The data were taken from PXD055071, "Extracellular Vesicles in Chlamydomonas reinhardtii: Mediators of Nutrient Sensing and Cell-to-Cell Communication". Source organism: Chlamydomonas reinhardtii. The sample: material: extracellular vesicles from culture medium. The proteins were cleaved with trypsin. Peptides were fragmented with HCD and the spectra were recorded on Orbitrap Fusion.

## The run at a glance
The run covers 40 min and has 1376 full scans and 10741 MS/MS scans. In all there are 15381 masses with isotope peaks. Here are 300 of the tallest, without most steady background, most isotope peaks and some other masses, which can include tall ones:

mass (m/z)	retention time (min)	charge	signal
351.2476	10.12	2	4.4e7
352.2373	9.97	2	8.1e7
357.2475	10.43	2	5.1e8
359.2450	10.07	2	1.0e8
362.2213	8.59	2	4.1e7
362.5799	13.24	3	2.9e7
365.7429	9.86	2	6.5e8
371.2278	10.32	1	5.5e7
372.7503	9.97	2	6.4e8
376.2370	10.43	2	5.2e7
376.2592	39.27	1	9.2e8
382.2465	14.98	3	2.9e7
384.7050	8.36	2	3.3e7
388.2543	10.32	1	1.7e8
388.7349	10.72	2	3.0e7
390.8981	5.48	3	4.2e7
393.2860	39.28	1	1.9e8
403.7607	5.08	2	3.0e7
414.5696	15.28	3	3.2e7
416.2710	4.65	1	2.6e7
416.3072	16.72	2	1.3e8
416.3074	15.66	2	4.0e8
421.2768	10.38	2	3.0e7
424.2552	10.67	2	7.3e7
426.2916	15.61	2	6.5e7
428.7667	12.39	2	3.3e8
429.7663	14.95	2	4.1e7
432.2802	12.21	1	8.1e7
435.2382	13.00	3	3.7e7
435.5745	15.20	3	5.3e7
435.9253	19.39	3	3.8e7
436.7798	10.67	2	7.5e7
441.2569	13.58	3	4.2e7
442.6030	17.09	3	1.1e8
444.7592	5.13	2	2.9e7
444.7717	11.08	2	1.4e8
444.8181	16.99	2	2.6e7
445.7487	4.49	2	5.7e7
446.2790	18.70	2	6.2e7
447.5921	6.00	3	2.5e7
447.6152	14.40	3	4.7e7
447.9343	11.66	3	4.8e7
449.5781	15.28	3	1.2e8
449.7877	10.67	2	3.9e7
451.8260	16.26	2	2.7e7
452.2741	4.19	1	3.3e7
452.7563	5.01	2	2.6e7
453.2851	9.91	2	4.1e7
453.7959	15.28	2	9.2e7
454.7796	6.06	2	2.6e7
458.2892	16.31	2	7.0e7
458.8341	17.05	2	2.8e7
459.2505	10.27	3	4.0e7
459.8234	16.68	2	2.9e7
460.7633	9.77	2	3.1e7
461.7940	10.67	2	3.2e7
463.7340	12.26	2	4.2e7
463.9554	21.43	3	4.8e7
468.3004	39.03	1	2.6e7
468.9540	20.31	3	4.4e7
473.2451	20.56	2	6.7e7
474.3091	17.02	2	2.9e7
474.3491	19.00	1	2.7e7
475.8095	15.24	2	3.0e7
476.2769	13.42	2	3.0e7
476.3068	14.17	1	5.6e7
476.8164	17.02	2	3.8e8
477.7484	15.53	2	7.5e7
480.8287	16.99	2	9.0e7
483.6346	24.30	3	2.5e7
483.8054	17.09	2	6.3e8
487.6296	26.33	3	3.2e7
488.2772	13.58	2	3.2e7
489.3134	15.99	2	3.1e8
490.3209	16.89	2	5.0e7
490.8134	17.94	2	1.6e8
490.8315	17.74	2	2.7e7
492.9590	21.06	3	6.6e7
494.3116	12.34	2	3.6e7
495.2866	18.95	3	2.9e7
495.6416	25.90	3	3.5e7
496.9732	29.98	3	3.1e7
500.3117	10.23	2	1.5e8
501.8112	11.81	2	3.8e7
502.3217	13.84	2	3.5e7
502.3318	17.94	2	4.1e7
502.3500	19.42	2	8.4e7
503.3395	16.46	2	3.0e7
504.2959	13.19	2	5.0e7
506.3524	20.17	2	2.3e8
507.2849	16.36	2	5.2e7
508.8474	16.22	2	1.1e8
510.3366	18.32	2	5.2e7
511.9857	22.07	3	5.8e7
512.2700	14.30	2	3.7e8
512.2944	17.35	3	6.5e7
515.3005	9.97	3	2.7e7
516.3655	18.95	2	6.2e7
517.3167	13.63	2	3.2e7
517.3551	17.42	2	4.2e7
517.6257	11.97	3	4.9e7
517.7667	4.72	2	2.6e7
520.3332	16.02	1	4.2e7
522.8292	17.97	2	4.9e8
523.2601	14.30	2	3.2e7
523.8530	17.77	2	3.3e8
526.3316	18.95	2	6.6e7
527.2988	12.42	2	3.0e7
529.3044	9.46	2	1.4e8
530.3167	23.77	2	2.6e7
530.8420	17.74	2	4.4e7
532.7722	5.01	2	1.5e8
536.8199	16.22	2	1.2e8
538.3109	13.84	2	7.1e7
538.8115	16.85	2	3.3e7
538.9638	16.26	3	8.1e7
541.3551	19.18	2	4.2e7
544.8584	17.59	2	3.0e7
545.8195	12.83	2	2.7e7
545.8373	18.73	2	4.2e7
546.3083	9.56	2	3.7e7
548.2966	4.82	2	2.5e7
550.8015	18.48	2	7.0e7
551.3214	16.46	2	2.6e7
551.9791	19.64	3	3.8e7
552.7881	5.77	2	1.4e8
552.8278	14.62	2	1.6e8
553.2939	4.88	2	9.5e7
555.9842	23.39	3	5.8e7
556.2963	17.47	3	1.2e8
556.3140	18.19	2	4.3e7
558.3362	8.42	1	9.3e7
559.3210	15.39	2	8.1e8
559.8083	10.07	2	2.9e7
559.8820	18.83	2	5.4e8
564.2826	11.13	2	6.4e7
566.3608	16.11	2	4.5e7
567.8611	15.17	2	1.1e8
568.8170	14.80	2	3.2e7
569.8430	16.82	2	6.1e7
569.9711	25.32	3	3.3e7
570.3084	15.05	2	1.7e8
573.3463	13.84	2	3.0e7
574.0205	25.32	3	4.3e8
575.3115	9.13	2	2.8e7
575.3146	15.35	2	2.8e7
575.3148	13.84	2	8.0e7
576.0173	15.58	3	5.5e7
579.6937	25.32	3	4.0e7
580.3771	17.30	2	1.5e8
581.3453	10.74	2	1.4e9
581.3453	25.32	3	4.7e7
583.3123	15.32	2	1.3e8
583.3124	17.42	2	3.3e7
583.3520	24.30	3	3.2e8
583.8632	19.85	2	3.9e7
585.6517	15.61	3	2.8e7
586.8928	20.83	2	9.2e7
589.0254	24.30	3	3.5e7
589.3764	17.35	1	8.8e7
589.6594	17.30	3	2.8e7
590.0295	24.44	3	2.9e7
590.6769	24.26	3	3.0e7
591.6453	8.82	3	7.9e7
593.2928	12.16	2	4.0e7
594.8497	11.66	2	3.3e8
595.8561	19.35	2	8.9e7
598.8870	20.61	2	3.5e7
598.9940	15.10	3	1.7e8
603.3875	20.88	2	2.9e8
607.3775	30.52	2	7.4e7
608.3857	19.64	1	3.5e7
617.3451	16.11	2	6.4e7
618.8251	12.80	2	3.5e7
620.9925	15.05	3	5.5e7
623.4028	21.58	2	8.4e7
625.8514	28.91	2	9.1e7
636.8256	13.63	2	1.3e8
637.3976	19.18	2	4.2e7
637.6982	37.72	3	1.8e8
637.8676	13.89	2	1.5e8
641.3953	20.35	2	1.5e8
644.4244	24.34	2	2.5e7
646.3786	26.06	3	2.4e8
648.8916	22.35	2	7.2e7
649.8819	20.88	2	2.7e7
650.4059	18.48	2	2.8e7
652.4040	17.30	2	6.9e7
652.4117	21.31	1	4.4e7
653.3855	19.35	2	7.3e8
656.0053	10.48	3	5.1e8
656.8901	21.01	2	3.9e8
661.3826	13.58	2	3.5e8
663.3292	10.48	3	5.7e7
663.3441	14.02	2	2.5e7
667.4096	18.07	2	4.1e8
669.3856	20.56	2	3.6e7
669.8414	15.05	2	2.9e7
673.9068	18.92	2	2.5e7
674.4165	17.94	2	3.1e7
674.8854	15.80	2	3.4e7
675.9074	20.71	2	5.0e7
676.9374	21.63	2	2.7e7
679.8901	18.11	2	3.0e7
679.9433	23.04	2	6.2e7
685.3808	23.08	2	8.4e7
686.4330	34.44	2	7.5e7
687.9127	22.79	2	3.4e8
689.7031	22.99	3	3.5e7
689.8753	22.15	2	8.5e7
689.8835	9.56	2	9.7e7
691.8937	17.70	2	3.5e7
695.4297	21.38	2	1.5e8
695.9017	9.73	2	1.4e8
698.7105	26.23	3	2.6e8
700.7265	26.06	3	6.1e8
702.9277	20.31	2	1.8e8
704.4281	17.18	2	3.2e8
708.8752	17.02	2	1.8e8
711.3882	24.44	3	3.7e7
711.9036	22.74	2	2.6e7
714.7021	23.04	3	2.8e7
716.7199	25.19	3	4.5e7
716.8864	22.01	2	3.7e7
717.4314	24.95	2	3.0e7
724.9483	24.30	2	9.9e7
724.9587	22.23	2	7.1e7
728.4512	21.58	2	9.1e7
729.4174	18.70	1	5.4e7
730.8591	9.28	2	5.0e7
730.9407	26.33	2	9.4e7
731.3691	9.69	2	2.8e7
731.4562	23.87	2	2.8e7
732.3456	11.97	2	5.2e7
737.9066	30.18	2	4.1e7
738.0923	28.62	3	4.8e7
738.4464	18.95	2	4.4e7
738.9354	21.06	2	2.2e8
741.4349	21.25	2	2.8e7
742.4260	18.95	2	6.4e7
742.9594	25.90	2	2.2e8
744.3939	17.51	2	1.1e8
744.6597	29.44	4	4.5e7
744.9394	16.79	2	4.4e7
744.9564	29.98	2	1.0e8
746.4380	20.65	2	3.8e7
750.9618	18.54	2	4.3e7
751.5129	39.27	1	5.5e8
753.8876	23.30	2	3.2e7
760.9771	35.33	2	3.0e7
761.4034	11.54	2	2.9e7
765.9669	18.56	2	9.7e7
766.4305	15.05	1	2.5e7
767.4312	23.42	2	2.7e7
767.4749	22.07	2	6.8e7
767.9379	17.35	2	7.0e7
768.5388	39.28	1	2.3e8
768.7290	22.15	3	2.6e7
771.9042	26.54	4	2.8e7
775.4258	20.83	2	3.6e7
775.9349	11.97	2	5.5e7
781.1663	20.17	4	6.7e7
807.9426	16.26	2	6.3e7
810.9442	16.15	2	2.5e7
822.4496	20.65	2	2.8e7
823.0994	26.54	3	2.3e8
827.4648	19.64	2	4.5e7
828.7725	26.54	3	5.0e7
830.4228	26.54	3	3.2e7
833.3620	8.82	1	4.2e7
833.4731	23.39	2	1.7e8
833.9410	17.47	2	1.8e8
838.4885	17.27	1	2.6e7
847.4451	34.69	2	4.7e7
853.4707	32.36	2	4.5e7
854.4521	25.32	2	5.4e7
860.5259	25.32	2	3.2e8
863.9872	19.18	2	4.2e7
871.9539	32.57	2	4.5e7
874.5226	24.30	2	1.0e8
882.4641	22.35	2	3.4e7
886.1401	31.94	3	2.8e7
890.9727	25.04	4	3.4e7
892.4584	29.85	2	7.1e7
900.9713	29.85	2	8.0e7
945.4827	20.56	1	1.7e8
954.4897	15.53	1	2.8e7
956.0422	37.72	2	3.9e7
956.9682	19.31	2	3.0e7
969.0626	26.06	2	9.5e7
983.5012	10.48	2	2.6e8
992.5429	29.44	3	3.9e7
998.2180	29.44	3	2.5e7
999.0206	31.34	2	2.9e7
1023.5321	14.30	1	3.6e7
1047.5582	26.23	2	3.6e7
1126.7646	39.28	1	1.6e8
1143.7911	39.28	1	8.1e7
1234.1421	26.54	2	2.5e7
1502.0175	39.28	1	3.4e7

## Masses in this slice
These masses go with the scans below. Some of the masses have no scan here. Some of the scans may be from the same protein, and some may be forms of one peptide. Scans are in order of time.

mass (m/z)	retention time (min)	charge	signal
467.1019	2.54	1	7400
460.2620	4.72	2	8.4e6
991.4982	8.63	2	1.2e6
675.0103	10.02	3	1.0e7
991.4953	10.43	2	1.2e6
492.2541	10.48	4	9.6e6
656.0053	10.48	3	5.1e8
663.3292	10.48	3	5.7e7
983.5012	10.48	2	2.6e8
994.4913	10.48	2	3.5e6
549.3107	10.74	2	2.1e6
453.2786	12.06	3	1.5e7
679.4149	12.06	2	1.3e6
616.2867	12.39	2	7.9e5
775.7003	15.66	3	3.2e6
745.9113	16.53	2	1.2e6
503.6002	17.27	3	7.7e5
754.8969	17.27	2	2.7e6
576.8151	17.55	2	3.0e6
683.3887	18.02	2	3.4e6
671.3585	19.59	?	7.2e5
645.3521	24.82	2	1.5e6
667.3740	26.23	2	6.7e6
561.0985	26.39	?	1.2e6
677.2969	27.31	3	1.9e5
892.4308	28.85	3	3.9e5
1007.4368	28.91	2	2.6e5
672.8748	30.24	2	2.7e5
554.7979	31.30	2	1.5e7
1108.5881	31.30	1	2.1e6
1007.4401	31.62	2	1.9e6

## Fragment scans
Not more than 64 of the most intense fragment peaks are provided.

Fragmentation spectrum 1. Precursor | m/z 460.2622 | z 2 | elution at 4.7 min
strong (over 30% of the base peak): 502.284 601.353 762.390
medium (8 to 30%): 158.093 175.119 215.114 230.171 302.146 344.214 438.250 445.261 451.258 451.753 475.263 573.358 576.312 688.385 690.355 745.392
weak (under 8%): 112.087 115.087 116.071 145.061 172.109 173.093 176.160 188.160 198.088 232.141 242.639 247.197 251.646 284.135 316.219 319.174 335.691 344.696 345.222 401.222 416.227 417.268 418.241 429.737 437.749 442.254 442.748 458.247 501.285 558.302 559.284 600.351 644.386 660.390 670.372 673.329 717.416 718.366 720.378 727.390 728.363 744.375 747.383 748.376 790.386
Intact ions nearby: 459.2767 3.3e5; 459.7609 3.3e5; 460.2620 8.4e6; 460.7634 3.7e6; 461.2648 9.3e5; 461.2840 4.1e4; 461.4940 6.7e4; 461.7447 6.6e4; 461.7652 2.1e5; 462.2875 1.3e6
Peak annotations: 502.284 [b3]; 601.353 [b4]; 175.119 [y1]; 451.753 [parent-NH3²⁺]; 158.093 [y1-NH3]; 230.171 [cleaved tag]; 688.385 [b5]; 573.358 [a4]; 451.258 [parent-H2O²⁺]; 302.146 [y3-NH3]; 576.312 [y6]; 344.214 [b1]; 445.261 [b2]; 215.114 [y2-NH3]; 475.263 [y5]; 112.087 [R-NH3 immonium]; 316.219 [a1]; 319.174 [y3]; 417.268 [a2]; 232.141 [y2]; 660.390 [a5]; 727.390 [b6-H2O]; 418.241 [y4]; 670.372 [b5-H2O]; 145.061 [int SG]; 559.284 [y6-NH3]; 558.302 [y6-H2O]
Peptide matches: {"[TMT6plex]-NTGVSGR": 0.99}
Protein: Cell wall glycoprotein GP2 (gp2, A1KR25)

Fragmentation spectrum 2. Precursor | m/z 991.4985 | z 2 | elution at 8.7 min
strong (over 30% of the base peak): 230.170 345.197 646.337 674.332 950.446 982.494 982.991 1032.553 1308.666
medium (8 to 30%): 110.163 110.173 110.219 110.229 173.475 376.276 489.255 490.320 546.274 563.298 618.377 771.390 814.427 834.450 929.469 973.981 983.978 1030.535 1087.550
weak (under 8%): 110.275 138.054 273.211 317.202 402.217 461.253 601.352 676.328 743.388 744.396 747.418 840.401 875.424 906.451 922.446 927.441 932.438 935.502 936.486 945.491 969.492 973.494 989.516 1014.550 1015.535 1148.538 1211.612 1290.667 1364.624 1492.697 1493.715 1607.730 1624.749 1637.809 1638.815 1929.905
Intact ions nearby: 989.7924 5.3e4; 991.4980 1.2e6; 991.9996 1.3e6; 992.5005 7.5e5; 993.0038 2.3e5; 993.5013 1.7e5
Peak annotations: no assignments
Peptide matches: unknown

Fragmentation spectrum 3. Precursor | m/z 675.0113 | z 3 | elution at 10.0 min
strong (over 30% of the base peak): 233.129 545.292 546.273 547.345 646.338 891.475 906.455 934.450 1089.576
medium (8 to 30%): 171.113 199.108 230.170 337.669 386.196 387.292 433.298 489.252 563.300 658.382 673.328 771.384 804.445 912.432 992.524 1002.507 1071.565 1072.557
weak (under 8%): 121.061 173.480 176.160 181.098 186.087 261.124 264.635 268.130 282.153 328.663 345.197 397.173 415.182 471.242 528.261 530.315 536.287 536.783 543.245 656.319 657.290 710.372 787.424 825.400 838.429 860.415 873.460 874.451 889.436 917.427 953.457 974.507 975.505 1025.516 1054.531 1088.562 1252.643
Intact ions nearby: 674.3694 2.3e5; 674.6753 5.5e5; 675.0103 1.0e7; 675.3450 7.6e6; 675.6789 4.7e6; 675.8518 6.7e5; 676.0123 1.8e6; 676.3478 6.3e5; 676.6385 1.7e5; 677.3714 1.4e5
Peak annotations: no assignments
Peptide matches: unassigned

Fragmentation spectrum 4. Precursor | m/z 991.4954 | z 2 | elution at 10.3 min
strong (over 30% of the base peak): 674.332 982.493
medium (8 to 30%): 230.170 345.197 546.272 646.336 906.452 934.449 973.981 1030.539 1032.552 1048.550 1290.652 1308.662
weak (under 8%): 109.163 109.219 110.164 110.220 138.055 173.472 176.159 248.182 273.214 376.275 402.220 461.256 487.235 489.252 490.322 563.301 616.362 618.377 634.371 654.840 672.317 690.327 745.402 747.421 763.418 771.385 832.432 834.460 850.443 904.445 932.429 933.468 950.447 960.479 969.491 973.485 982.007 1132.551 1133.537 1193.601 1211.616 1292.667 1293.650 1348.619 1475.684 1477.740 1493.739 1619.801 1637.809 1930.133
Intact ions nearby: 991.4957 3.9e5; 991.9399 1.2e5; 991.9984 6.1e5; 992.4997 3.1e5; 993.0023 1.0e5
Peak annotations: no assignments
Peptide matches: unidentified

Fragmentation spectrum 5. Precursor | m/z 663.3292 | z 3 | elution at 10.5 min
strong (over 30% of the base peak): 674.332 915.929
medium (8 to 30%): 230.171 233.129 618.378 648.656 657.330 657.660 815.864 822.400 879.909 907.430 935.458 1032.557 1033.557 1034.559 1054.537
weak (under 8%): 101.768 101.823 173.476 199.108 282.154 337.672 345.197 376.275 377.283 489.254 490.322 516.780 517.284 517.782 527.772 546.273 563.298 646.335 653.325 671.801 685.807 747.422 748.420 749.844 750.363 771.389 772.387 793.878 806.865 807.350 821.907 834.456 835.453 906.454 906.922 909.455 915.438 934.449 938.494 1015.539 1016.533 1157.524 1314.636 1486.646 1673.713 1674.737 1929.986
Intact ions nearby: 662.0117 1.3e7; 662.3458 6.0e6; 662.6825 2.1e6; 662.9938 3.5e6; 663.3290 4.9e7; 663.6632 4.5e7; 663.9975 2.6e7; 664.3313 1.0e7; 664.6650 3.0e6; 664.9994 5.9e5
Peak annotations: no assignments
Peptide matches: no confident match

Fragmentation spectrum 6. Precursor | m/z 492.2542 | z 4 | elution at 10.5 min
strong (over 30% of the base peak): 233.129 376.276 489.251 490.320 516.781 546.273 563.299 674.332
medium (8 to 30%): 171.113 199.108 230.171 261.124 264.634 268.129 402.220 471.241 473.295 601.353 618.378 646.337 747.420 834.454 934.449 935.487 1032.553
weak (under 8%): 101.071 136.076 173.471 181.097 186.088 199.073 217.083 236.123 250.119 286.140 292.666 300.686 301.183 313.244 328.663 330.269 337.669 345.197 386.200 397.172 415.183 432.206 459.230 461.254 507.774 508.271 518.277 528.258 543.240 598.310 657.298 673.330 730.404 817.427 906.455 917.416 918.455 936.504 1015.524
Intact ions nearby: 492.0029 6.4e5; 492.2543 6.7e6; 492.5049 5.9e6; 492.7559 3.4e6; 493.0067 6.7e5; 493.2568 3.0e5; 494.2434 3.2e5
Peak annotations: 674.332 [b5]; 490.320 [y2]; 546.273 [b4]; 516.781 [y7²⁺]; 376.276 [y1]; 233.129 [int PY-CO]; 489.251 [b3]; 646.337 [a5]; 834.454 [y5]; 618.378 [y3]; 934.449 [b7]; 230.171 [cleaved tag]; 1032.553 [y7]; 601.353 [y3-NH3]; 471.241 [b3-H2O]; 171.113 [int PT-CO]; 261.124 [int PY]; 199.108 [int PT]; 268.129 [int PTS-H2O]; 747.420 [y4]; 473.295 [y2-NH3]; 402.220 [b2]; 415.183 [int PTSE]; 508.271 [y7-NH3²⁺]; 528.258 [b4-H2O]; 906.455 [a7]; 817.427 [y5-NH3]; 181.097 [int PT-H2O]; 186.088 [int GQ]; 917.416 [b7-NH3]; 598.310 [y8²⁺]; 461.254 [a3]; 507.774 [y7-H2O²⁺]; 518.277 [a4]; 543.240 [int PTSEQ]; 1015.524 [y7-NH3]; 217.083 [int SE]; 101.071 [Q immonium]; 301.183 [y3-NH3²⁺]; 286.140 [int PTS]; 345.197 [b1]; 199.073 [int SE-H2O]; 136.076 [Y immonium]
Peptide matches: {"[TMT6plex]-DGSGQPYPTSEQNK[TMT6plex]": 0.99}
Protein: Cell wall glycoprotein GP2 (gp2, A1KR25)

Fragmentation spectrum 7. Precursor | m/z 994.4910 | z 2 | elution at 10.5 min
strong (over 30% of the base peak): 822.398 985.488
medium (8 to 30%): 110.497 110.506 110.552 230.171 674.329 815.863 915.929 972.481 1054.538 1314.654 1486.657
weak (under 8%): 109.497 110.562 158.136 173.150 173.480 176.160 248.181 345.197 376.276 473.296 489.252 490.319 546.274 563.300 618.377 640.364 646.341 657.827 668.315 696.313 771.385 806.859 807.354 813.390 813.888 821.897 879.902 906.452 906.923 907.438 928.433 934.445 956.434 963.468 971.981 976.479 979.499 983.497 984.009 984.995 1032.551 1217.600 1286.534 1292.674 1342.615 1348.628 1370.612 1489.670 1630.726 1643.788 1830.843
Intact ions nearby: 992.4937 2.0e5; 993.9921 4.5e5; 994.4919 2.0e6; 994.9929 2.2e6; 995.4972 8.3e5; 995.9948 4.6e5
Compared with scan 6, the neutral mass is about 21.98 Da heavier. The peaks in common include that scan's b1, b3, b4, b5, b7, y1, y2 and y3. Shifted by that mass: that scan's y7 to 1054.538.
Peak annotations: 822.398 [y13²⁺]; 985.488 [parent-H2O²⁺]; 1314.654 [y9]; 230.171 [cleaved tag]; 674.329 [b5]; 1054.538 [y7]; 345.197 [b1]; 934.445 [b7]; 646.341 [a5]; 376.276 [y1]; 618.377 [y3]; 1643.788 [y13]; 813.888 [y13-NH3²⁺]; 546.274 [b4]; 906.452 [a7]; 1370.612 [b11]; 490.319 [y2]; 1342.615 [a11]; 813.390 [y13-H2O²⁺]; 489.252 [b3]; 771.385 [b6]; 1217.600 [y8]; 657.827 [y9²⁺]; 473.296 [y2-NH3]
Peptide matches: {"[TMT6plex]-DGSGQPYPTSEQNK[TMT6plex] with a sodium ion in place of a proton (+21.982 Da) (unlocalised)": 0.90}
Protein: Cell wall glycoprotein GP2 (gp2, A1KR25)

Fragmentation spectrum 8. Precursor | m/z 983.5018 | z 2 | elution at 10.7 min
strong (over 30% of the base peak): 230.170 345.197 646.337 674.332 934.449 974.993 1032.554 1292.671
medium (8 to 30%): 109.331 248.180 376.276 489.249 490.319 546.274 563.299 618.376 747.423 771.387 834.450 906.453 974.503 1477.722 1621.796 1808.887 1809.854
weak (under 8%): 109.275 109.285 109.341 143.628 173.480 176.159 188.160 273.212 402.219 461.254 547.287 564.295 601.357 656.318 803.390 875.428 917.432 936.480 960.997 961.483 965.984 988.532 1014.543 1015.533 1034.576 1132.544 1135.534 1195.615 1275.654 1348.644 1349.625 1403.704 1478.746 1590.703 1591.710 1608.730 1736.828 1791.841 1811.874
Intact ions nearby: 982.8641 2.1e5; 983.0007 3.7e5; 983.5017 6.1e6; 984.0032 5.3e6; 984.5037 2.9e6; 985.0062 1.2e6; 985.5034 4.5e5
Same neutral mass as scan 6, in a different charge state and at about the same time. Shared peaks include scan 6's b5, b7, y1, y2, y3, y4, y5 and y7.
Peak annotations: 1032.554 [y7]; 674.332 [b5]; 1292.671 [y9]; 345.197 [b1]; 934.449 [b7]; 974.993 [parent-NH3²⁺]; 230.170 [cleaved tag]; 646.337 [a5]; 906.453 [a7]; 974.503 [parent-H2O²⁺]; 618.376 [y3]; 546.274 [b4]; 834.450 [y5]; 1621.796 [y13]; 490.319 [y2]; 376.276 [y1]; 489.249 [b3]; 771.387 [b6]; 747.423 [y4]; 1195.615 [y8]; 1015.533 [y7-NH3]; 1275.654 [y9-NH3]; 1014.543 [y7-H2O]; 1132.544 [b9]; 402.219 [b2]; 601.357 [y3-NH3]; 461.254 [a3]; 1403.704 [y10-NH3]; 917.432 [b7-NH3]; 656.318 [b5-H2O]
Peptide matches: {"[TMT6plex]-DGSGQPYPTSEQNK[TMT6plex]": 0.99}
Protein: Cell wall glycoprotein GP2 (gp2, A1KR25)

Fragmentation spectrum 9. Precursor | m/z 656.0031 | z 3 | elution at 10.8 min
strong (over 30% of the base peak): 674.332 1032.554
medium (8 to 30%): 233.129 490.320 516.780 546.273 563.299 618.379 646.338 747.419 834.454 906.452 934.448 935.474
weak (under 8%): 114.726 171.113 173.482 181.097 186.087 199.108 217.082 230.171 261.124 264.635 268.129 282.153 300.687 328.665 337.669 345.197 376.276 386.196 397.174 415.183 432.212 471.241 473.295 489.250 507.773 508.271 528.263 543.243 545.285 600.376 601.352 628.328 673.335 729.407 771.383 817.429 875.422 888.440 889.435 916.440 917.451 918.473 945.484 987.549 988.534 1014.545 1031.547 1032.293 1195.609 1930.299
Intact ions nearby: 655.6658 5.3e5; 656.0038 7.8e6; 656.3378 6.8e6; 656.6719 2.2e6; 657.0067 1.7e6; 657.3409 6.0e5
The same neutral mass as scan 6, at another charge and at about the same time. The peaks in common include scan 6's b7, y1, y2, y3, y4, y5, y7 and y7²⁺.
Peak annotations: 674.332 [b5]; 1032.554 [y7]; 934.448 [b7]; 233.129 [int PY-CO]; 834.454 [y5]; 646.338 [a5]; 490.320 [y2]; 618.379 [y3]; 906.452 [a7]; 516.780 [y7²⁺]; 546.273 [b4]; 747.419 [y4]; 376.276 [y1]; 1014.545 [y7-H2O]; 230.171 [cleaved tag]; 489.250 [b3]; 601.352 [y3-NH3]; 771.383 [b6]; 171.113 [int PT-CO]; 199.108 [int PT]; 261.124 [int PY]; 345.197 [b1]; 528.263 [b4-H2O]; 186.087 [int GQ]; 916.440 [b7-H2O]; 918.473 [y6-NH3]; 817.429 [y5-NH3]; 508.271 [y7-NH3²⁺]; 543.243 [int PTSEQ]; 415.183 [int PTSE]; 729.407 [y4-H2O]; 507.773 [y7-H2O²⁺]; 473.295 [y2-NH3]; 1195.609 [y8]; 181.097 [int PT-H2O]; 471.241 [b3-H2O]; 217.082 [int SE]
Peptide matches: {"[TMT6plex]-DGSGQPYPTSEQNK[TMT6plex]": 0.99}
Protein: Cell wall glycoprotein GP2 (gp2, A1KR25)

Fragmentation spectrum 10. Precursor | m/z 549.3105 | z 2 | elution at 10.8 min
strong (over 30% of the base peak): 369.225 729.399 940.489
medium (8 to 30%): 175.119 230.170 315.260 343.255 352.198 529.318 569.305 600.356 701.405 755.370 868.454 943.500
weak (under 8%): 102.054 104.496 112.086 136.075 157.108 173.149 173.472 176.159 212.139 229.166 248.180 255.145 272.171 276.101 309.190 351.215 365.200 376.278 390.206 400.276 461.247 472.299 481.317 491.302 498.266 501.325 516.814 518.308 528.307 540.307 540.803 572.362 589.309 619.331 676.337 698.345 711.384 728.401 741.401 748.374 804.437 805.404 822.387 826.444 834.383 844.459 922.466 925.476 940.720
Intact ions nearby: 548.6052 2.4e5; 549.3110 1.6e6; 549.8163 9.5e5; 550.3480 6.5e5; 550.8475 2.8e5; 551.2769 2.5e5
Peak annotations: 729.399 [b5]; 369.225 [y3]; 755.370 [y7]; 701.405 [a5]; 230.170 [cleaved tag]; 352.198 [y3-NH3]; 600.356 [b4]; 175.119 [y1]; 529.318 [b3]; 343.255 [b1]; 569.305 [y5]; 315.260 [a1]; 255.145 [y2-NH3]; 826.444 [b6]; 351.215 [y3-H2O]; 400.276 [b2]; 572.362 [a4]; 112.086 [R-NH3 immonium]; 272.171 [y2]; 711.384 [b5-H2O]; 540.803 [parent-NH3²⁺]; 540.307 [parent-H2O²⁺]; 698.345 [y6]; 501.325 [a3]; 102.054 [E immonium]; 498.266 [y4]; 157.108 [y1-H2O]
Peptide matches: {"[TMT6plex]-IGEAEPPR": 0.99}
Protein: Cell wall glycoprotein GP2 (gp2, A1KR25)

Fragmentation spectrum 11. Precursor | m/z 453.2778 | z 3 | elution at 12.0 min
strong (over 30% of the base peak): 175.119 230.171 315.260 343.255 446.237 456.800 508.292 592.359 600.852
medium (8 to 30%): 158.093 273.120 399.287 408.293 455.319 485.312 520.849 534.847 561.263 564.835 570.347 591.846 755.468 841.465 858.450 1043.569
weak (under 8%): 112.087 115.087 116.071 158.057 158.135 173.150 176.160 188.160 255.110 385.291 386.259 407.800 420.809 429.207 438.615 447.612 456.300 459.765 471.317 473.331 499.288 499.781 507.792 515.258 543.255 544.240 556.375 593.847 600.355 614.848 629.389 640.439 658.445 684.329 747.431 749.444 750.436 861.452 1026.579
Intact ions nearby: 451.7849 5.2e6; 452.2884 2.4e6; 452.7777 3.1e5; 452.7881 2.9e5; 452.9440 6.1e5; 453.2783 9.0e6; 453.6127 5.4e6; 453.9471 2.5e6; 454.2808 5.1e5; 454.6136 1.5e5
Peak annotations: 508.292 [y7²⁺]; 446.237 [y4]; 456.800 [b4²⁺]; 175.119 [y1]; 230.171 [cleaved tag]; 592.359 [b7²⁺]; 343.255 [b1]; 315.260 [a1]; 485.312 [b5²⁺]; 561.263 [y5]; 570.347 [int PK[TMT6plex]N[Deamidated]]; 534.847 [b6²⁺]; 841.465 [int PK[TMT6plex]N[Deamidated]GVD]; 399.287 [b3²⁺]; 455.319 [int PK[TMT6plex]]; 273.120 [y2-NH3]; 158.093 [y1-NH3]; 112.087 [R-NH3 immonium]; 544.240 [y5-NH3]; 499.781 [y7-NH3²⁺]; 543.255 [y5-H2O]; 499.288 [y7-H2O²⁺]; 429.207 [y4-NH3]; 459.765 [y6²⁺]
Peptide matches: {"[TMT6plex]-IPK[TMT6plex]N[Deamidated]GVDR": 0.99}
Protein: Cell wall glycoprotein GP2 (gp2, A1KR25)

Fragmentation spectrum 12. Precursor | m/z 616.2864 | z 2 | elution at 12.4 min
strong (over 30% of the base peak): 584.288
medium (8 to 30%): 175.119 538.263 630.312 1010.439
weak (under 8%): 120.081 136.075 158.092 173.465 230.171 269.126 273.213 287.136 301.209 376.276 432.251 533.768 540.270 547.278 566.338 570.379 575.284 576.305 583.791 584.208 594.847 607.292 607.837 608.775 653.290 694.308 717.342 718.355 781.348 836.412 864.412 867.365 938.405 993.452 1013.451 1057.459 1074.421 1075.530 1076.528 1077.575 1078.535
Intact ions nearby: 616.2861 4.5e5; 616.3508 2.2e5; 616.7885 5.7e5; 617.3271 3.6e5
Peak annotations: 584.288 [parent-CH4SO²⁺]; 538.263 [y4]; 630.312 [b4-CH4SO]; 175.119 [y1]; 230.171 [cleaved tag]; 993.452 [b7-CH4SO]; 717.342 [b5-CH4SO]; 864.412 [b6-CH4SO]; 694.308 [b4]; 867.365 [y7-CH4SO]; 120.081 [F immonium]; 301.209 [b1]; 607.292 [parent-H2O²⁺]; 432.251 [b2]; 781.348 [b5]; 273.213 [a1]; 653.290 [y5]; 287.136 [y2-NH3]; 158.092 [y1-NH3]; 1057.459 [b7]
Peptide matches: {"[TMT6plex]-AMM[Oxidation]DSFER": 0.95}
Protein: Cell wall glycoprotein GP2 (gp2, A1KR25)

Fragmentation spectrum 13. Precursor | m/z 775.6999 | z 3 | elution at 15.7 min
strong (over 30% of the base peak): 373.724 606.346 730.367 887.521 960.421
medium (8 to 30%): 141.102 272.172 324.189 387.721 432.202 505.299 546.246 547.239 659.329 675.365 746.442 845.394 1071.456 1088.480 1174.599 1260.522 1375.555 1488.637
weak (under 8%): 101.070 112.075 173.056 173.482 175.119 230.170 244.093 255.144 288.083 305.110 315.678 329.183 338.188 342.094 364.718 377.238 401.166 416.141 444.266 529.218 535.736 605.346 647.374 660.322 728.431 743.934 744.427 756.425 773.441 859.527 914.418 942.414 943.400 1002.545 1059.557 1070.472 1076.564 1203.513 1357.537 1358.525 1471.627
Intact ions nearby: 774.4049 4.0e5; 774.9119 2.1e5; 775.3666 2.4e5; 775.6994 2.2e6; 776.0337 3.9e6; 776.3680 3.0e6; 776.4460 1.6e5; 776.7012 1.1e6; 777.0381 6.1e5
Peak annotations: 960.421 [y8]; 730.367 [y6]; 887.521 [b6-CH4SO]; 845.394 [y7]; 546.246 [y4]; 1071.456 [y9-NH3]; 659.329 [y5]; 1088.480 [y9]; 432.202 [y3]; 272.172 [y2]; 1260.522 [y11]; 675.365 [b4-CH4SO]; 505.299 [b2]; 377.238 [b1]; 1203.513 [y10]; 255.144 [y2-NH3]; 529.218 [y4-NH3]; 230.170 [cleaved tag]; 943.400 [y8-NH3]; 535.736 [y9-H2O²⁺]; 416.141 [int GDQN[Deamidated]]; 1070.472 [y9-H2O]; 942.414 [y8-H2O]; 1357.537 [y12-NH3]; 175.119 [y1]; 101.070 [Q immonium]
Peptide matches: {"[TMT6plex]-FQM[Oxidation]SVINGDQN[Deamidated]DAINC[Carbamidomethyl]PR": 0.99}
Protein: Cell wall glycoprotein GP2 (gp2, A1KR25)

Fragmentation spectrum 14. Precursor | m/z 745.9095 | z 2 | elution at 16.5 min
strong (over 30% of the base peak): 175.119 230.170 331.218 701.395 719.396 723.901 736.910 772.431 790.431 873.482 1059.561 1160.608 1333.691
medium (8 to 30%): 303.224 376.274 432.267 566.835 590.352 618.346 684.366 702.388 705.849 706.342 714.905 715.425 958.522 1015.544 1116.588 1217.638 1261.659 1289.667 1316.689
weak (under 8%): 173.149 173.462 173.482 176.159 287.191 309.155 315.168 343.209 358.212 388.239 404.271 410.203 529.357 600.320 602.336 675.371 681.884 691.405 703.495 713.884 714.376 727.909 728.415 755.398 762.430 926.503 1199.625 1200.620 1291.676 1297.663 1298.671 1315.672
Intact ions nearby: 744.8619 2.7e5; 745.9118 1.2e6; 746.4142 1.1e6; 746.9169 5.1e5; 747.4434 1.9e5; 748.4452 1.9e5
Peak annotations: 790.431 [b5]; 230.170 [cleaved tag]; 1160.608 [y11]; 701.395 [y7]; 736.910 [parent-H2O²⁺]; 1059.561 [y10]; 175.119 [y1]; 719.396 [b4]; 873.482 [y9]; 331.218 [b1]; 772.431 [y8]; 432.267 [b2]; 618.346 [b3]; 303.224 [a1]; 1116.588 [b9]; 1015.544 [b8]; 1217.638 [b10]; 684.366 [y7-NH3]; 590.352 [a3]; 958.522 [b7]; 404.271 [a2]; 1200.620 [b10-H2O M+1]; 358.212 [y3-NH3]; 1199.625 [b10-H2O]
Peptide matches: {"[TMT6plex]-TTWTAPAGTTVR": 0.99}
Protein: Cell wall glycoprotein GP2 (gp2, A1KR25)

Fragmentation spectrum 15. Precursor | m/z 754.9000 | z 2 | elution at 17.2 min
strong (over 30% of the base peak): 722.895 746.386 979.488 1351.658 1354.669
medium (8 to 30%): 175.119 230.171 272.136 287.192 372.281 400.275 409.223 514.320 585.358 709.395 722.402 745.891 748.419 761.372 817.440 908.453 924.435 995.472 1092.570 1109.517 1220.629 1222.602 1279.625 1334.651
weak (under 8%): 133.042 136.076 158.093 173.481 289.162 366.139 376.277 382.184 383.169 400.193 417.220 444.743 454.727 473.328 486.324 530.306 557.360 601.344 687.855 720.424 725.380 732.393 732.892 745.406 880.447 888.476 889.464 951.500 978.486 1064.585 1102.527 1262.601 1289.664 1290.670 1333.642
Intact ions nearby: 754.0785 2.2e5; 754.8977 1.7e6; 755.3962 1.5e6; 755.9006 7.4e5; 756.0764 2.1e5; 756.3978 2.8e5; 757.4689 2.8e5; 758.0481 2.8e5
Peak annotations: 979.488 [b7]; 746.386 [parent-NH3²⁺]; 230.171 [cleaved tag]; 1109.517 [y9]; 748.419 [b5]; 1092.570 [b8]; 585.358 [b4]; 175.119 [y1]; 908.453 [b6]; 514.320 [b3]; 995.472 [y8]; 924.435 [y7]; 287.192 [b1]; 400.275 [b2]; 372.281 [a2]; 761.372 [y6]; 1220.629 [b9]; 745.891 [parent-H2O²⁺]; 1222.602 [y10]; 272.136 [y2-NH3]; 400.193 [y3-NH3]; 951.500 [a7]; 557.360 [a4]; 601.344 [y5]; 417.220 [y3]; 530.306 [y4]; 1064.585 [a8]; 136.076 [Y immonium]; 158.093 [y1-NH3]; 289.162 [y2]; 720.424 [a5]; 133.042 [C(cam) immonium]; 486.324 [a3]
Peptide matches: {"[TMT6plex]-GLNAYC[Carbamidomethyl]AIQNR": 0.99}
Protein: Cell wall glycoprotein GP2 (gp2, A1KR25)

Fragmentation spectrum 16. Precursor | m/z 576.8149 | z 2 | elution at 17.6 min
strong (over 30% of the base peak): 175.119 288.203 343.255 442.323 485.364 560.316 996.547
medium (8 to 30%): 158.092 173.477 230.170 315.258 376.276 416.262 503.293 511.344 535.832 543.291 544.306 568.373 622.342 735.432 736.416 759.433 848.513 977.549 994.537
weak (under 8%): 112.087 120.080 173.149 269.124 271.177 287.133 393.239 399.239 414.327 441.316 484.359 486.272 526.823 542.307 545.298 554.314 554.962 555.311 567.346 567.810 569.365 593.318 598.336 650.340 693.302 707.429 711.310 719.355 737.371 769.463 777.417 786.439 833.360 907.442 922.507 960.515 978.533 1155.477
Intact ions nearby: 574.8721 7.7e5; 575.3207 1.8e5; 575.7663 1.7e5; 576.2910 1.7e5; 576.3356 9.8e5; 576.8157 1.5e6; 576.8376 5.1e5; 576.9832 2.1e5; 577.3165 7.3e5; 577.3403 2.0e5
Peak annotations: 560.316 [y5]; 442.323 [b2]; 175.119 [y1]; 343.255 [b1]; 288.203 [y2]; 416.262 [y3]; 230.170 [cleaved tag]; 503.293 [y4]; 622.342 [a4]; 543.291 [y5-NH3]; 315.258 [a1]; 158.092 [y1-NH3]; 414.327 [a2]; 542.307 [y5-H2O]; 711.310 [y6]; 650.340 [b4]; 737.371 [b5]; 593.318 [b3]; 486.272 [y4-NH3]; 719.355 [b5-H2O]; 271.177 [y2-NH3]; 567.810 [parent-H2O²⁺]; 693.302 [y6-H2O]; 112.087 [R-NH3 immonium]; 399.239 [y3-NH3]
Peptide matches: {"[TMT6plex]-LVC[Trioxidation]GSQIR": 0.90}
Protein: Cell wall glycoprotein GP2 (gp2, A1KR25)

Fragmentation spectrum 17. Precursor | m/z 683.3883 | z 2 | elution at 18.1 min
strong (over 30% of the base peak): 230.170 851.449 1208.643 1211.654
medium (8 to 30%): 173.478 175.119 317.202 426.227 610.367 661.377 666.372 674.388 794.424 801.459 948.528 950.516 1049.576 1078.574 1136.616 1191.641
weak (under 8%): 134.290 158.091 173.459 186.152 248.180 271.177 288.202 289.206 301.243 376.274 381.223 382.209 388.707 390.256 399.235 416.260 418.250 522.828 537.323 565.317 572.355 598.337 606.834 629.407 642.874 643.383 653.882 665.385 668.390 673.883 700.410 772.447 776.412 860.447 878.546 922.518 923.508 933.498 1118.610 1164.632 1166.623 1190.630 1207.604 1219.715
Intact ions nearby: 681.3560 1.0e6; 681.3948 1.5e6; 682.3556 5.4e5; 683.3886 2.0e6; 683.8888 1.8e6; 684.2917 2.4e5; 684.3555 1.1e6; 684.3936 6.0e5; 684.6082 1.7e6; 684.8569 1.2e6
Peak annotations: 851.449 [b6]; 230.170 [cleaved tag]; 950.516 [b7]; 175.119 [y1]; 674.388 [parent-H2O²⁺]; 1049.576 [y9]; 1078.574 [b8]; 948.528 [y8]; 794.424 [b5]; 317.202 [b1]; 666.372 [b4]; 801.459 [y7]; 565.317 [b3]; 572.355 [y5]; 418.250 [b2]; 922.518 [a7]; 271.177 [y2-NH3]; 700.410 [y6]; 289.206 [a1]; 158.091 [y1-NH3]; 416.260 [y3]; 537.323 [a3]; 776.412 [b5-H2O]; 933.498 [b7-NH3]; 288.202 [y2]; 399.235 [y3-NH3]; 390.256 [a2]
Peptide matches: {"[TMT6plex]-STFTQGVQLR": 0.99}
Protein: Cell wall glycoprotein GP2 (gp2, A1KR25)

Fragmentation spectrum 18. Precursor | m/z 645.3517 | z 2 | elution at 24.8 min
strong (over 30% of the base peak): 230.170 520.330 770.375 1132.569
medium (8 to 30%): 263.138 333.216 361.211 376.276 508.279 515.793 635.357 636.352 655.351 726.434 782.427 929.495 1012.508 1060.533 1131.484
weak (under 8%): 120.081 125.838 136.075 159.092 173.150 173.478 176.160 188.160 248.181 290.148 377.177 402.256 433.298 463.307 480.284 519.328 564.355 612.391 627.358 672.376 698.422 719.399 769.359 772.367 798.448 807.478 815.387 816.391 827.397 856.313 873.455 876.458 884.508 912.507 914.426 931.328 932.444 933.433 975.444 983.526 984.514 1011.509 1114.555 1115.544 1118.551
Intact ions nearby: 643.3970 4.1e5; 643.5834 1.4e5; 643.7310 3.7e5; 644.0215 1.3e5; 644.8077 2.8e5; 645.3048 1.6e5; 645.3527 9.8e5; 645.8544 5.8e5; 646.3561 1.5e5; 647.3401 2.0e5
Peak annotations: 520.330 [y3]; 770.375 [b4]; 230.170 [cleaved tag]; 929.495 [y6]; 361.211 [b1]; 782.427 [y5]; 376.276 [y1]; 508.279 [b2]; 635.357 [y4]; 333.216 [a1]; 636.352 [parent-H2O²⁺]; 655.351 [b3]; 914.426 [b6]; 480.284 [a2]; 463.307 [y2]; 627.358 [a3]; 827.397 [b5]; 120.081 [F immonium]
Peptide matches: {"[TMT6plex]-MFFDGSK[TMT6plex]": 0.99}
Protein: Cell wall glycoprotein GP2 (gp2, A1KR25)

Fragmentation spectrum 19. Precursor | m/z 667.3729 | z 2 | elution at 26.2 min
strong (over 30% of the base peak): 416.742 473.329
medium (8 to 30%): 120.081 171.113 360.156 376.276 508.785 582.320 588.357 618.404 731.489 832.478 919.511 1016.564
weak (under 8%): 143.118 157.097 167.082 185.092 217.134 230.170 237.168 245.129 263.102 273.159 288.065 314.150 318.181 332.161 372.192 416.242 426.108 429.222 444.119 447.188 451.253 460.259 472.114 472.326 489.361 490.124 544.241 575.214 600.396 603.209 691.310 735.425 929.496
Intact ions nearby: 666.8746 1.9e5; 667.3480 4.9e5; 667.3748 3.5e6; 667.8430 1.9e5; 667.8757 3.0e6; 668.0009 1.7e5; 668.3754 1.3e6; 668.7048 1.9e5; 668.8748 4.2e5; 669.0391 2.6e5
Peak annotations: 473.329 [y2]; 416.742 [y5²⁺]; 832.478 [y5]; 120.081 [F immonium]; 588.357 [y3]; 360.156 [int PFD]; 1016.564 [y7]; 376.276 [y1]; 582.320 [y8²⁺]; 171.113 [b2]; 508.785 [y7²⁺]; 919.511 [y6]; 735.425 [y4]; 245.129 [int FP]; 217.134 [int FP-CO]; 460.259 [y6²⁺]; 185.092 [int PS]; 544.241 [int PSPFD]; 332.161 [int FPS]; 143.118 [a2]; 157.097 [int PS-CO]; 447.188 [int SPFD]; 318.181 [b3]; 230.170 [cleaved tag]; 314.150 [int FPS-H2O]; 451.253 [y6-H2O²⁺]; 167.082 [int PS-H2O]; 263.102 [int FD]
Peptide matches: {"AVFPSPFDPK[TMT6plex]": 0.99}
Protein: Cell wall glycoprotein GP2 (gp2, A1KR25)

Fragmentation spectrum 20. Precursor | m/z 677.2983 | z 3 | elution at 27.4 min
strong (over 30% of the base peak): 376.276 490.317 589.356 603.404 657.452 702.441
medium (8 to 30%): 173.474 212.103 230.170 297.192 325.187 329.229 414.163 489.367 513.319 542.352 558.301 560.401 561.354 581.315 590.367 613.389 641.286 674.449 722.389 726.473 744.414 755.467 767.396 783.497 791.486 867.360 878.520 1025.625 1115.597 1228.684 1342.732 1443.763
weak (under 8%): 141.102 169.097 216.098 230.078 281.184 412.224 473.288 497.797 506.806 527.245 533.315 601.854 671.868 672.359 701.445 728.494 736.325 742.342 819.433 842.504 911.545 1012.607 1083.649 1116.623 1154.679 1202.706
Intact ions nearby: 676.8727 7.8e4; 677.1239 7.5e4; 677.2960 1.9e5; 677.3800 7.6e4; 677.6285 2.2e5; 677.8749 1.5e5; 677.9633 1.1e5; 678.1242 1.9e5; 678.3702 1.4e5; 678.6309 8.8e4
Peak annotations: 230.170 [cleaved tag]; 767.396 [b4]; 581.315 [b3]; 736.325 [y6-CH4SO]
Peptide matches: {"[TMT6plex]-YTSWMNAM[Oxidation]M[Oxidation]DSFER": 0.20, "[TMT6plex]-YTSWM[Oxidation]NAMM[Oxidation]DSFER": 0.20, "[TMT6plex]-YTSWM[Oxidation]NAM[Oxidation]MDSFER": 0.15, "something unlisted": 0.45}
Localization is not certain.
Protein: Cell wall glycoprotein GP2 (gp2, A1KR25), if the peptide is right

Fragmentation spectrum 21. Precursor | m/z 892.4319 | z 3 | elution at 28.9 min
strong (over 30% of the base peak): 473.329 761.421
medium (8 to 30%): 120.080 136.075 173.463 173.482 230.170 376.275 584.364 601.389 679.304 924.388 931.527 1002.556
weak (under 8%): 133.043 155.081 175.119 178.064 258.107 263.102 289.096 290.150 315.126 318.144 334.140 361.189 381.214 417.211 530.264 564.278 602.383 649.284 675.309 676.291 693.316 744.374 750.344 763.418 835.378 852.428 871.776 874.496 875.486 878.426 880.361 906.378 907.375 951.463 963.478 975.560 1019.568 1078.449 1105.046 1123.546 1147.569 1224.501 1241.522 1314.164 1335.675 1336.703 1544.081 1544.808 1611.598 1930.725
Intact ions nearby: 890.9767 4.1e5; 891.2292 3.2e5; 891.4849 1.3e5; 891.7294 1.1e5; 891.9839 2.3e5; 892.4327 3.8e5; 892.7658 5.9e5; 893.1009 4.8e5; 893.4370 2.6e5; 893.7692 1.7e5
Peak annotations: 473.329 [y2]; 761.421 [y4]; 931.527 [y6]; 230.170 [cleaved tag]; 376.275 [y1]; 1002.556 [y7]; 136.075 [Y immonium]; 120.080 [F immonium]; 679.304 [int PGYVFD]; 584.364 [y3-NH3]; 601.389 [y3]; 924.388 [b8]; 874.496 [y5]; 907.375 [b8-NH3]; 1335.675 [y10]; 318.144 [int PGY]; 289.096 [int C[Carbamidomethyl]Q]; 334.140 [int FDA]; 417.211 [int PGYV]; 1224.501 [b11-NH3]; 381.214 [y4²⁺]; 676.291 [b6-NH3]; 155.081 [int PG]; 1241.522 [b11]; 906.378 [b8-H2O]; 564.278 [int PGYVF]; 1078.449 [b10]; 263.102 [int FD]; 133.043 [C(cam) immonium]; 530.264 [b5]; 675.309 [b6-H2O]; 693.316 [b6]; 258.107 [int DAA]
Peptide matches: {"TSLNNYC[Carbamidomethyl]APGYVFDAAGIC[Carbamidomethyl]QPK[TMT6plex]": 0.99}
Protein: Cell wall glycoprotein GP2 (gp2, A1KR25)

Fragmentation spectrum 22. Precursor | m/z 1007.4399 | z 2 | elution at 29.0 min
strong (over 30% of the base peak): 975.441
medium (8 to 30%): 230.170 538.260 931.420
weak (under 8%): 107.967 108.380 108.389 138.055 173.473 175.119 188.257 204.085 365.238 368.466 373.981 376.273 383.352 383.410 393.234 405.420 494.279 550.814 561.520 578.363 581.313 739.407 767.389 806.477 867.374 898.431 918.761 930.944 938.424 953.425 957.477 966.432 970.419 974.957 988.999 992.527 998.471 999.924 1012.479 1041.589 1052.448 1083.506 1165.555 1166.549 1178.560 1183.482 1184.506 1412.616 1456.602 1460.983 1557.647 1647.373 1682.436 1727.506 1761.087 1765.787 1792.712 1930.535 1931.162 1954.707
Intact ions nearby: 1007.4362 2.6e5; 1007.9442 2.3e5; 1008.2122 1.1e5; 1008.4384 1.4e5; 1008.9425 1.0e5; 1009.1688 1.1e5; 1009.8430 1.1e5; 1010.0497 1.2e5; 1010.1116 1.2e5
Compared with scan 12, the neutral mass is about 782.31 Da heavier. The peaks in common include that scan's y1 and y4. Shifted by that mass: that scan's b1 to 1083.506 (b7 here).
Peak annotations: 975.441 [parent-CH4SO²⁺]; 538.260 [y4]; 230.170 [cleaved tag]; 767.389 [b4]; 1412.616 [b10-CH4SO]; 393.234 [b1]; 1083.506 [b7]; 1012.479 [b6]; 175.119 [y1]; 898.431 [b5]; 1052.448 [y9-CH4SO]; 1456.602 [y12-CH4SO]; 494.279 [b2]; 1183.482 [y10-CH4SO]; 1557.647 [y13-CH4SO]; 581.313 [b3]; 1166.549 [b8-CH4SO]; 365.238 [a1]
Peptide matches: {"[TMT6plex]-YTSWMNAM[Oxidation]MDSFER": 0.55, "[TMT6plex]-YTSWMNAMM[Oxidation]DSFER": 0.45}
Localization is not certain.
Protein: Cell wall glycoprotein GP2 (gp2, A1KR25)

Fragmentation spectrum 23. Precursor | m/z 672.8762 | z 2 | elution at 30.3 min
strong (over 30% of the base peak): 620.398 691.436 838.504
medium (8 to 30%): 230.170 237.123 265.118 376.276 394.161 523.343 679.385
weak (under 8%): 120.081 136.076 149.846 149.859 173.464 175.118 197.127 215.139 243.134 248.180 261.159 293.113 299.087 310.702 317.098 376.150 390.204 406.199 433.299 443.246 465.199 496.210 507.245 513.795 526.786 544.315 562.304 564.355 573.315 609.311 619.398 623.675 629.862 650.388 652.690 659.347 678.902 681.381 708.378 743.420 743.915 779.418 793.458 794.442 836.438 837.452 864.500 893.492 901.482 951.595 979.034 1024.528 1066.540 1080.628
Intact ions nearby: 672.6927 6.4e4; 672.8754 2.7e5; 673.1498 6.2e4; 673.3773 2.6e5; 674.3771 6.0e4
Peak annotations: 620.398 [y3]; 691.436 [y4]; 838.504 [y5]; 394.161 [b3]; 237.123 [a2]; 376.276 [y1]; 265.118 [b2]; 230.170 [cleaved tag]; 523.343 [y2]; 951.595 [y6]; 293.113 [int YE]; 120.081 [F immonium]; 136.076 [Y immonium]; 243.134 [int EI]; 215.139 [int EI-CO]; 1080.628 [y7]; 390.204 [int EIF]; 507.245 [b4]; 406.199 [int YEI]; 376.150 [b3-H2O]; 261.159 [int IF]
Peptide matches: {"TYEIFAPFK[TMT6plex]": 0.99}
Protein: Cell wall glycoprotein GP2 (gp2, A1KR25)

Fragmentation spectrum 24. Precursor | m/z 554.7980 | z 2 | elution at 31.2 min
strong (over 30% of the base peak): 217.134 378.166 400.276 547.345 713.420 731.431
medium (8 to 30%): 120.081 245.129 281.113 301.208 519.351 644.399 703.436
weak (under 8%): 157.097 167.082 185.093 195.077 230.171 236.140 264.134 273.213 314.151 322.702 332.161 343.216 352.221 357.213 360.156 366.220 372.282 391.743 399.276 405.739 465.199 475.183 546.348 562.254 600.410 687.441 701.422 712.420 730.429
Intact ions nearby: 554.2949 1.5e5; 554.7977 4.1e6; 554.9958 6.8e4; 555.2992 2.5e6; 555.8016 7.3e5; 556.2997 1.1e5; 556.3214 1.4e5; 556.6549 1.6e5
Peak annotations: 731.431 [b5]; 547.345 [b3]; 713.420 [b5-H2O]; 400.276 [b2]; 378.166 [y3]; 217.134 [int FP-CO]; 703.436 [a5]; 245.129 [int FP]; 281.113 [y2]; 301.208 [b1]; 644.399 [b4]; 120.081 [F immonium]; 519.351 [a3]; 167.082 [int PS-H2O]; 372.282 [a2]; 230.171 [cleaved tag]; 360.156 [y3-H2O]; 273.213 [a1]; 314.151 [int FPS-H2O]; 185.093 [int PS]; 465.199 [y4]; 157.097 [int PS-CO]; 562.254 [y5]; 332.161 [int FPS]
Peptide matches: {"[TMT6plex]-AVFPSPFD": 0.99}
Protein: Cell wall glycoprotein GP2 (gp2, A1KR25)

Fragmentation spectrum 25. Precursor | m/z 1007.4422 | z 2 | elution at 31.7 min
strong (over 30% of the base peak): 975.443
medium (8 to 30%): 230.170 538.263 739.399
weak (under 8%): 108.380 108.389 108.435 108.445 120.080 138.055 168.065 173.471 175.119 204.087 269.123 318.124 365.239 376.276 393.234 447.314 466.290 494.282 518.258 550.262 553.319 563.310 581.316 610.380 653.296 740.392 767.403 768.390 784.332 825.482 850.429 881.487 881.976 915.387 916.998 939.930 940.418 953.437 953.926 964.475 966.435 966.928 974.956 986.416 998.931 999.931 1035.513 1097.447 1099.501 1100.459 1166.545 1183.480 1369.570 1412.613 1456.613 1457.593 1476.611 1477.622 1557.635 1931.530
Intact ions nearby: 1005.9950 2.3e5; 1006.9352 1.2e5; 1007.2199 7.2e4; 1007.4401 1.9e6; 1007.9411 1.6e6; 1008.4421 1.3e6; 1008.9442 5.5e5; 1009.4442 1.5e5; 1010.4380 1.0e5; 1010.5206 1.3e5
Against scan 12, this peptide measures about 782.31 Da heavier. The peaks in common include scan 12's y1, y4 and y5. Moved by the same mass: that scan's b4 to 1476.611 (b10 here).
Peak annotations: 975.443 [parent-CH4SO²⁺]; 538.263 [y4]; 230.170 [cleaved tag]; 739.399 [a4]; 393.234 [b1]; 175.119 [y1]; 1412.613 [b10-CH4SO]; 581.316 [b3]; 494.282 [b2]; 365.239 [a1]; 767.403 [b4]; 1100.459 [y9]; 1035.513 [b7-CH4SO]; 850.429 [b5-CH4SO]; 998.931 [parent-NH3²⁺]; 1369.570 [y11-CH4SO]; 986.416 [y8]; 466.290 [a2]; 553.319 [a3]; 915.387 [y7]; 784.332 [y6]; 964.475 [b6-CH4SO]; 653.296 [y5]; 1099.501 [b7]; 1477.622 [b10 M+1]; 563.310 [b3-H2O]; 1476.611 [b10]; 120.080 [F immonium]
Peptide matches: {"[TMT6plex]-YTSWM[Oxidation]NAMMDSFER": 0.99}
Protein: Cell wall glycoprotein GP2 (gp2, A1KR25)

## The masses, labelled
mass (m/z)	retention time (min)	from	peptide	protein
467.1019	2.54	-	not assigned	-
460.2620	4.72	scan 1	[TMT6plex]-NTGVSGR	gp2
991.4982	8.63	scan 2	not assigned	-
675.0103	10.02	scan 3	not assigned	-
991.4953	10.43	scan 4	not assigned	-
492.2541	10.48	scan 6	[TMT6plex]-DGSGQPYPTSEQNK[TMT6plex]	gp2
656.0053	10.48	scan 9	[TMT6plex]-DGSGQPYPTSEQNK[TMT6plex]	gp2
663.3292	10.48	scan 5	not assigned	-
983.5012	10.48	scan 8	[TMT6plex]-DGSGQPYPTSEQNK[TMT6plex]	gp2
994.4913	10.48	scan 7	[TMT6plex]-DGSGQPYPTSEQNK[TMT6plex] with a sodium ion in place of a proton (+21.982 Da) (unlocalised)	gp2
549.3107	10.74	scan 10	[TMT6plex]-IGEAEPPR	gp2
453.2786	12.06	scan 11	[TMT6plex]-IPK[TMT6plex]N[Deamidated]GVDR	gp2
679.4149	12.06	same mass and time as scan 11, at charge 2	[TMT6plex]-IPK[TMT6plex]N[Deamidated]GVDR	gp2
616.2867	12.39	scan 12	[TMT6plex]-AMM[Oxidation]DSFER	gp2
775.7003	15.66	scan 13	[TMT6plex]-FQM[Oxidation]SVINGDQN[Deamidated]DAINC[Carbamidomethyl]PR	gp2
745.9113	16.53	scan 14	[TMT6plex]-TTWTAPAGTTVR	gp2
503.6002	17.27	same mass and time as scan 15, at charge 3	[TMT6plex]-GLNAYC[Carbamidomethyl]AIQNR	gp2
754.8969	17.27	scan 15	[TMT6plex]-GLNAYC[Carbamidomethyl]AIQNR	gp2
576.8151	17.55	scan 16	[TMT6plex]-LVC[Trioxidation]GSQIR	gp2
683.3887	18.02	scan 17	[TMT6plex]-STFTQGVQLR	gp2
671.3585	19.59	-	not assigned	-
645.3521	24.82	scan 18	[TMT6plex]-MFFDGSK[TMT6plex]	gp2
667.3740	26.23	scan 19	AVFPSPFDPK[TMT6plex]	gp2
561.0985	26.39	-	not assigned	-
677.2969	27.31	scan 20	[TMT6plex]-YTSWMNAM[Oxidation]M[Oxidation]DSFER (only a guess)	gp2, if the peptide is right
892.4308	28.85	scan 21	TSLNNYC[Carbamidomethyl]APGYVFDAAGIC[Carbamidomethyl]QPK[TMT6plex]	gp2
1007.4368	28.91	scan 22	[TMT6plex]-YTSWMNAM[Oxidation]MDSFER (site uncertain)	gp2
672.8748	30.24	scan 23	TYEIFAPFK[TMT6plex]	gp2
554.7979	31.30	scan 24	[TMT6plex]-AVFPSPFD	gp2
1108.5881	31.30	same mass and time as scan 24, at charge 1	[TMT6plex]-AVFPSPFD	gp2
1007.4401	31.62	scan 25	[TMT6plex]-YTSWM[Oxidation]NAMMDSFER	gp2

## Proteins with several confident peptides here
- Scans 1, 6, 7, 8, 9, 10, 11, 12, 13, 14, 15, 16, 17, 18, 19, 21, 22, 23, 24 and 25: 16 peptides of Cell wall glycoprotein GP2 (gp2, A1KR25). These scans cover residues 9-19, 178-199, 412-432, 637-644, 657-666, 823-854, 1059-1079, 1085-1091, 1170-1185 and 1190-1199 of its 1226 residues. Scan 20 may belong here too.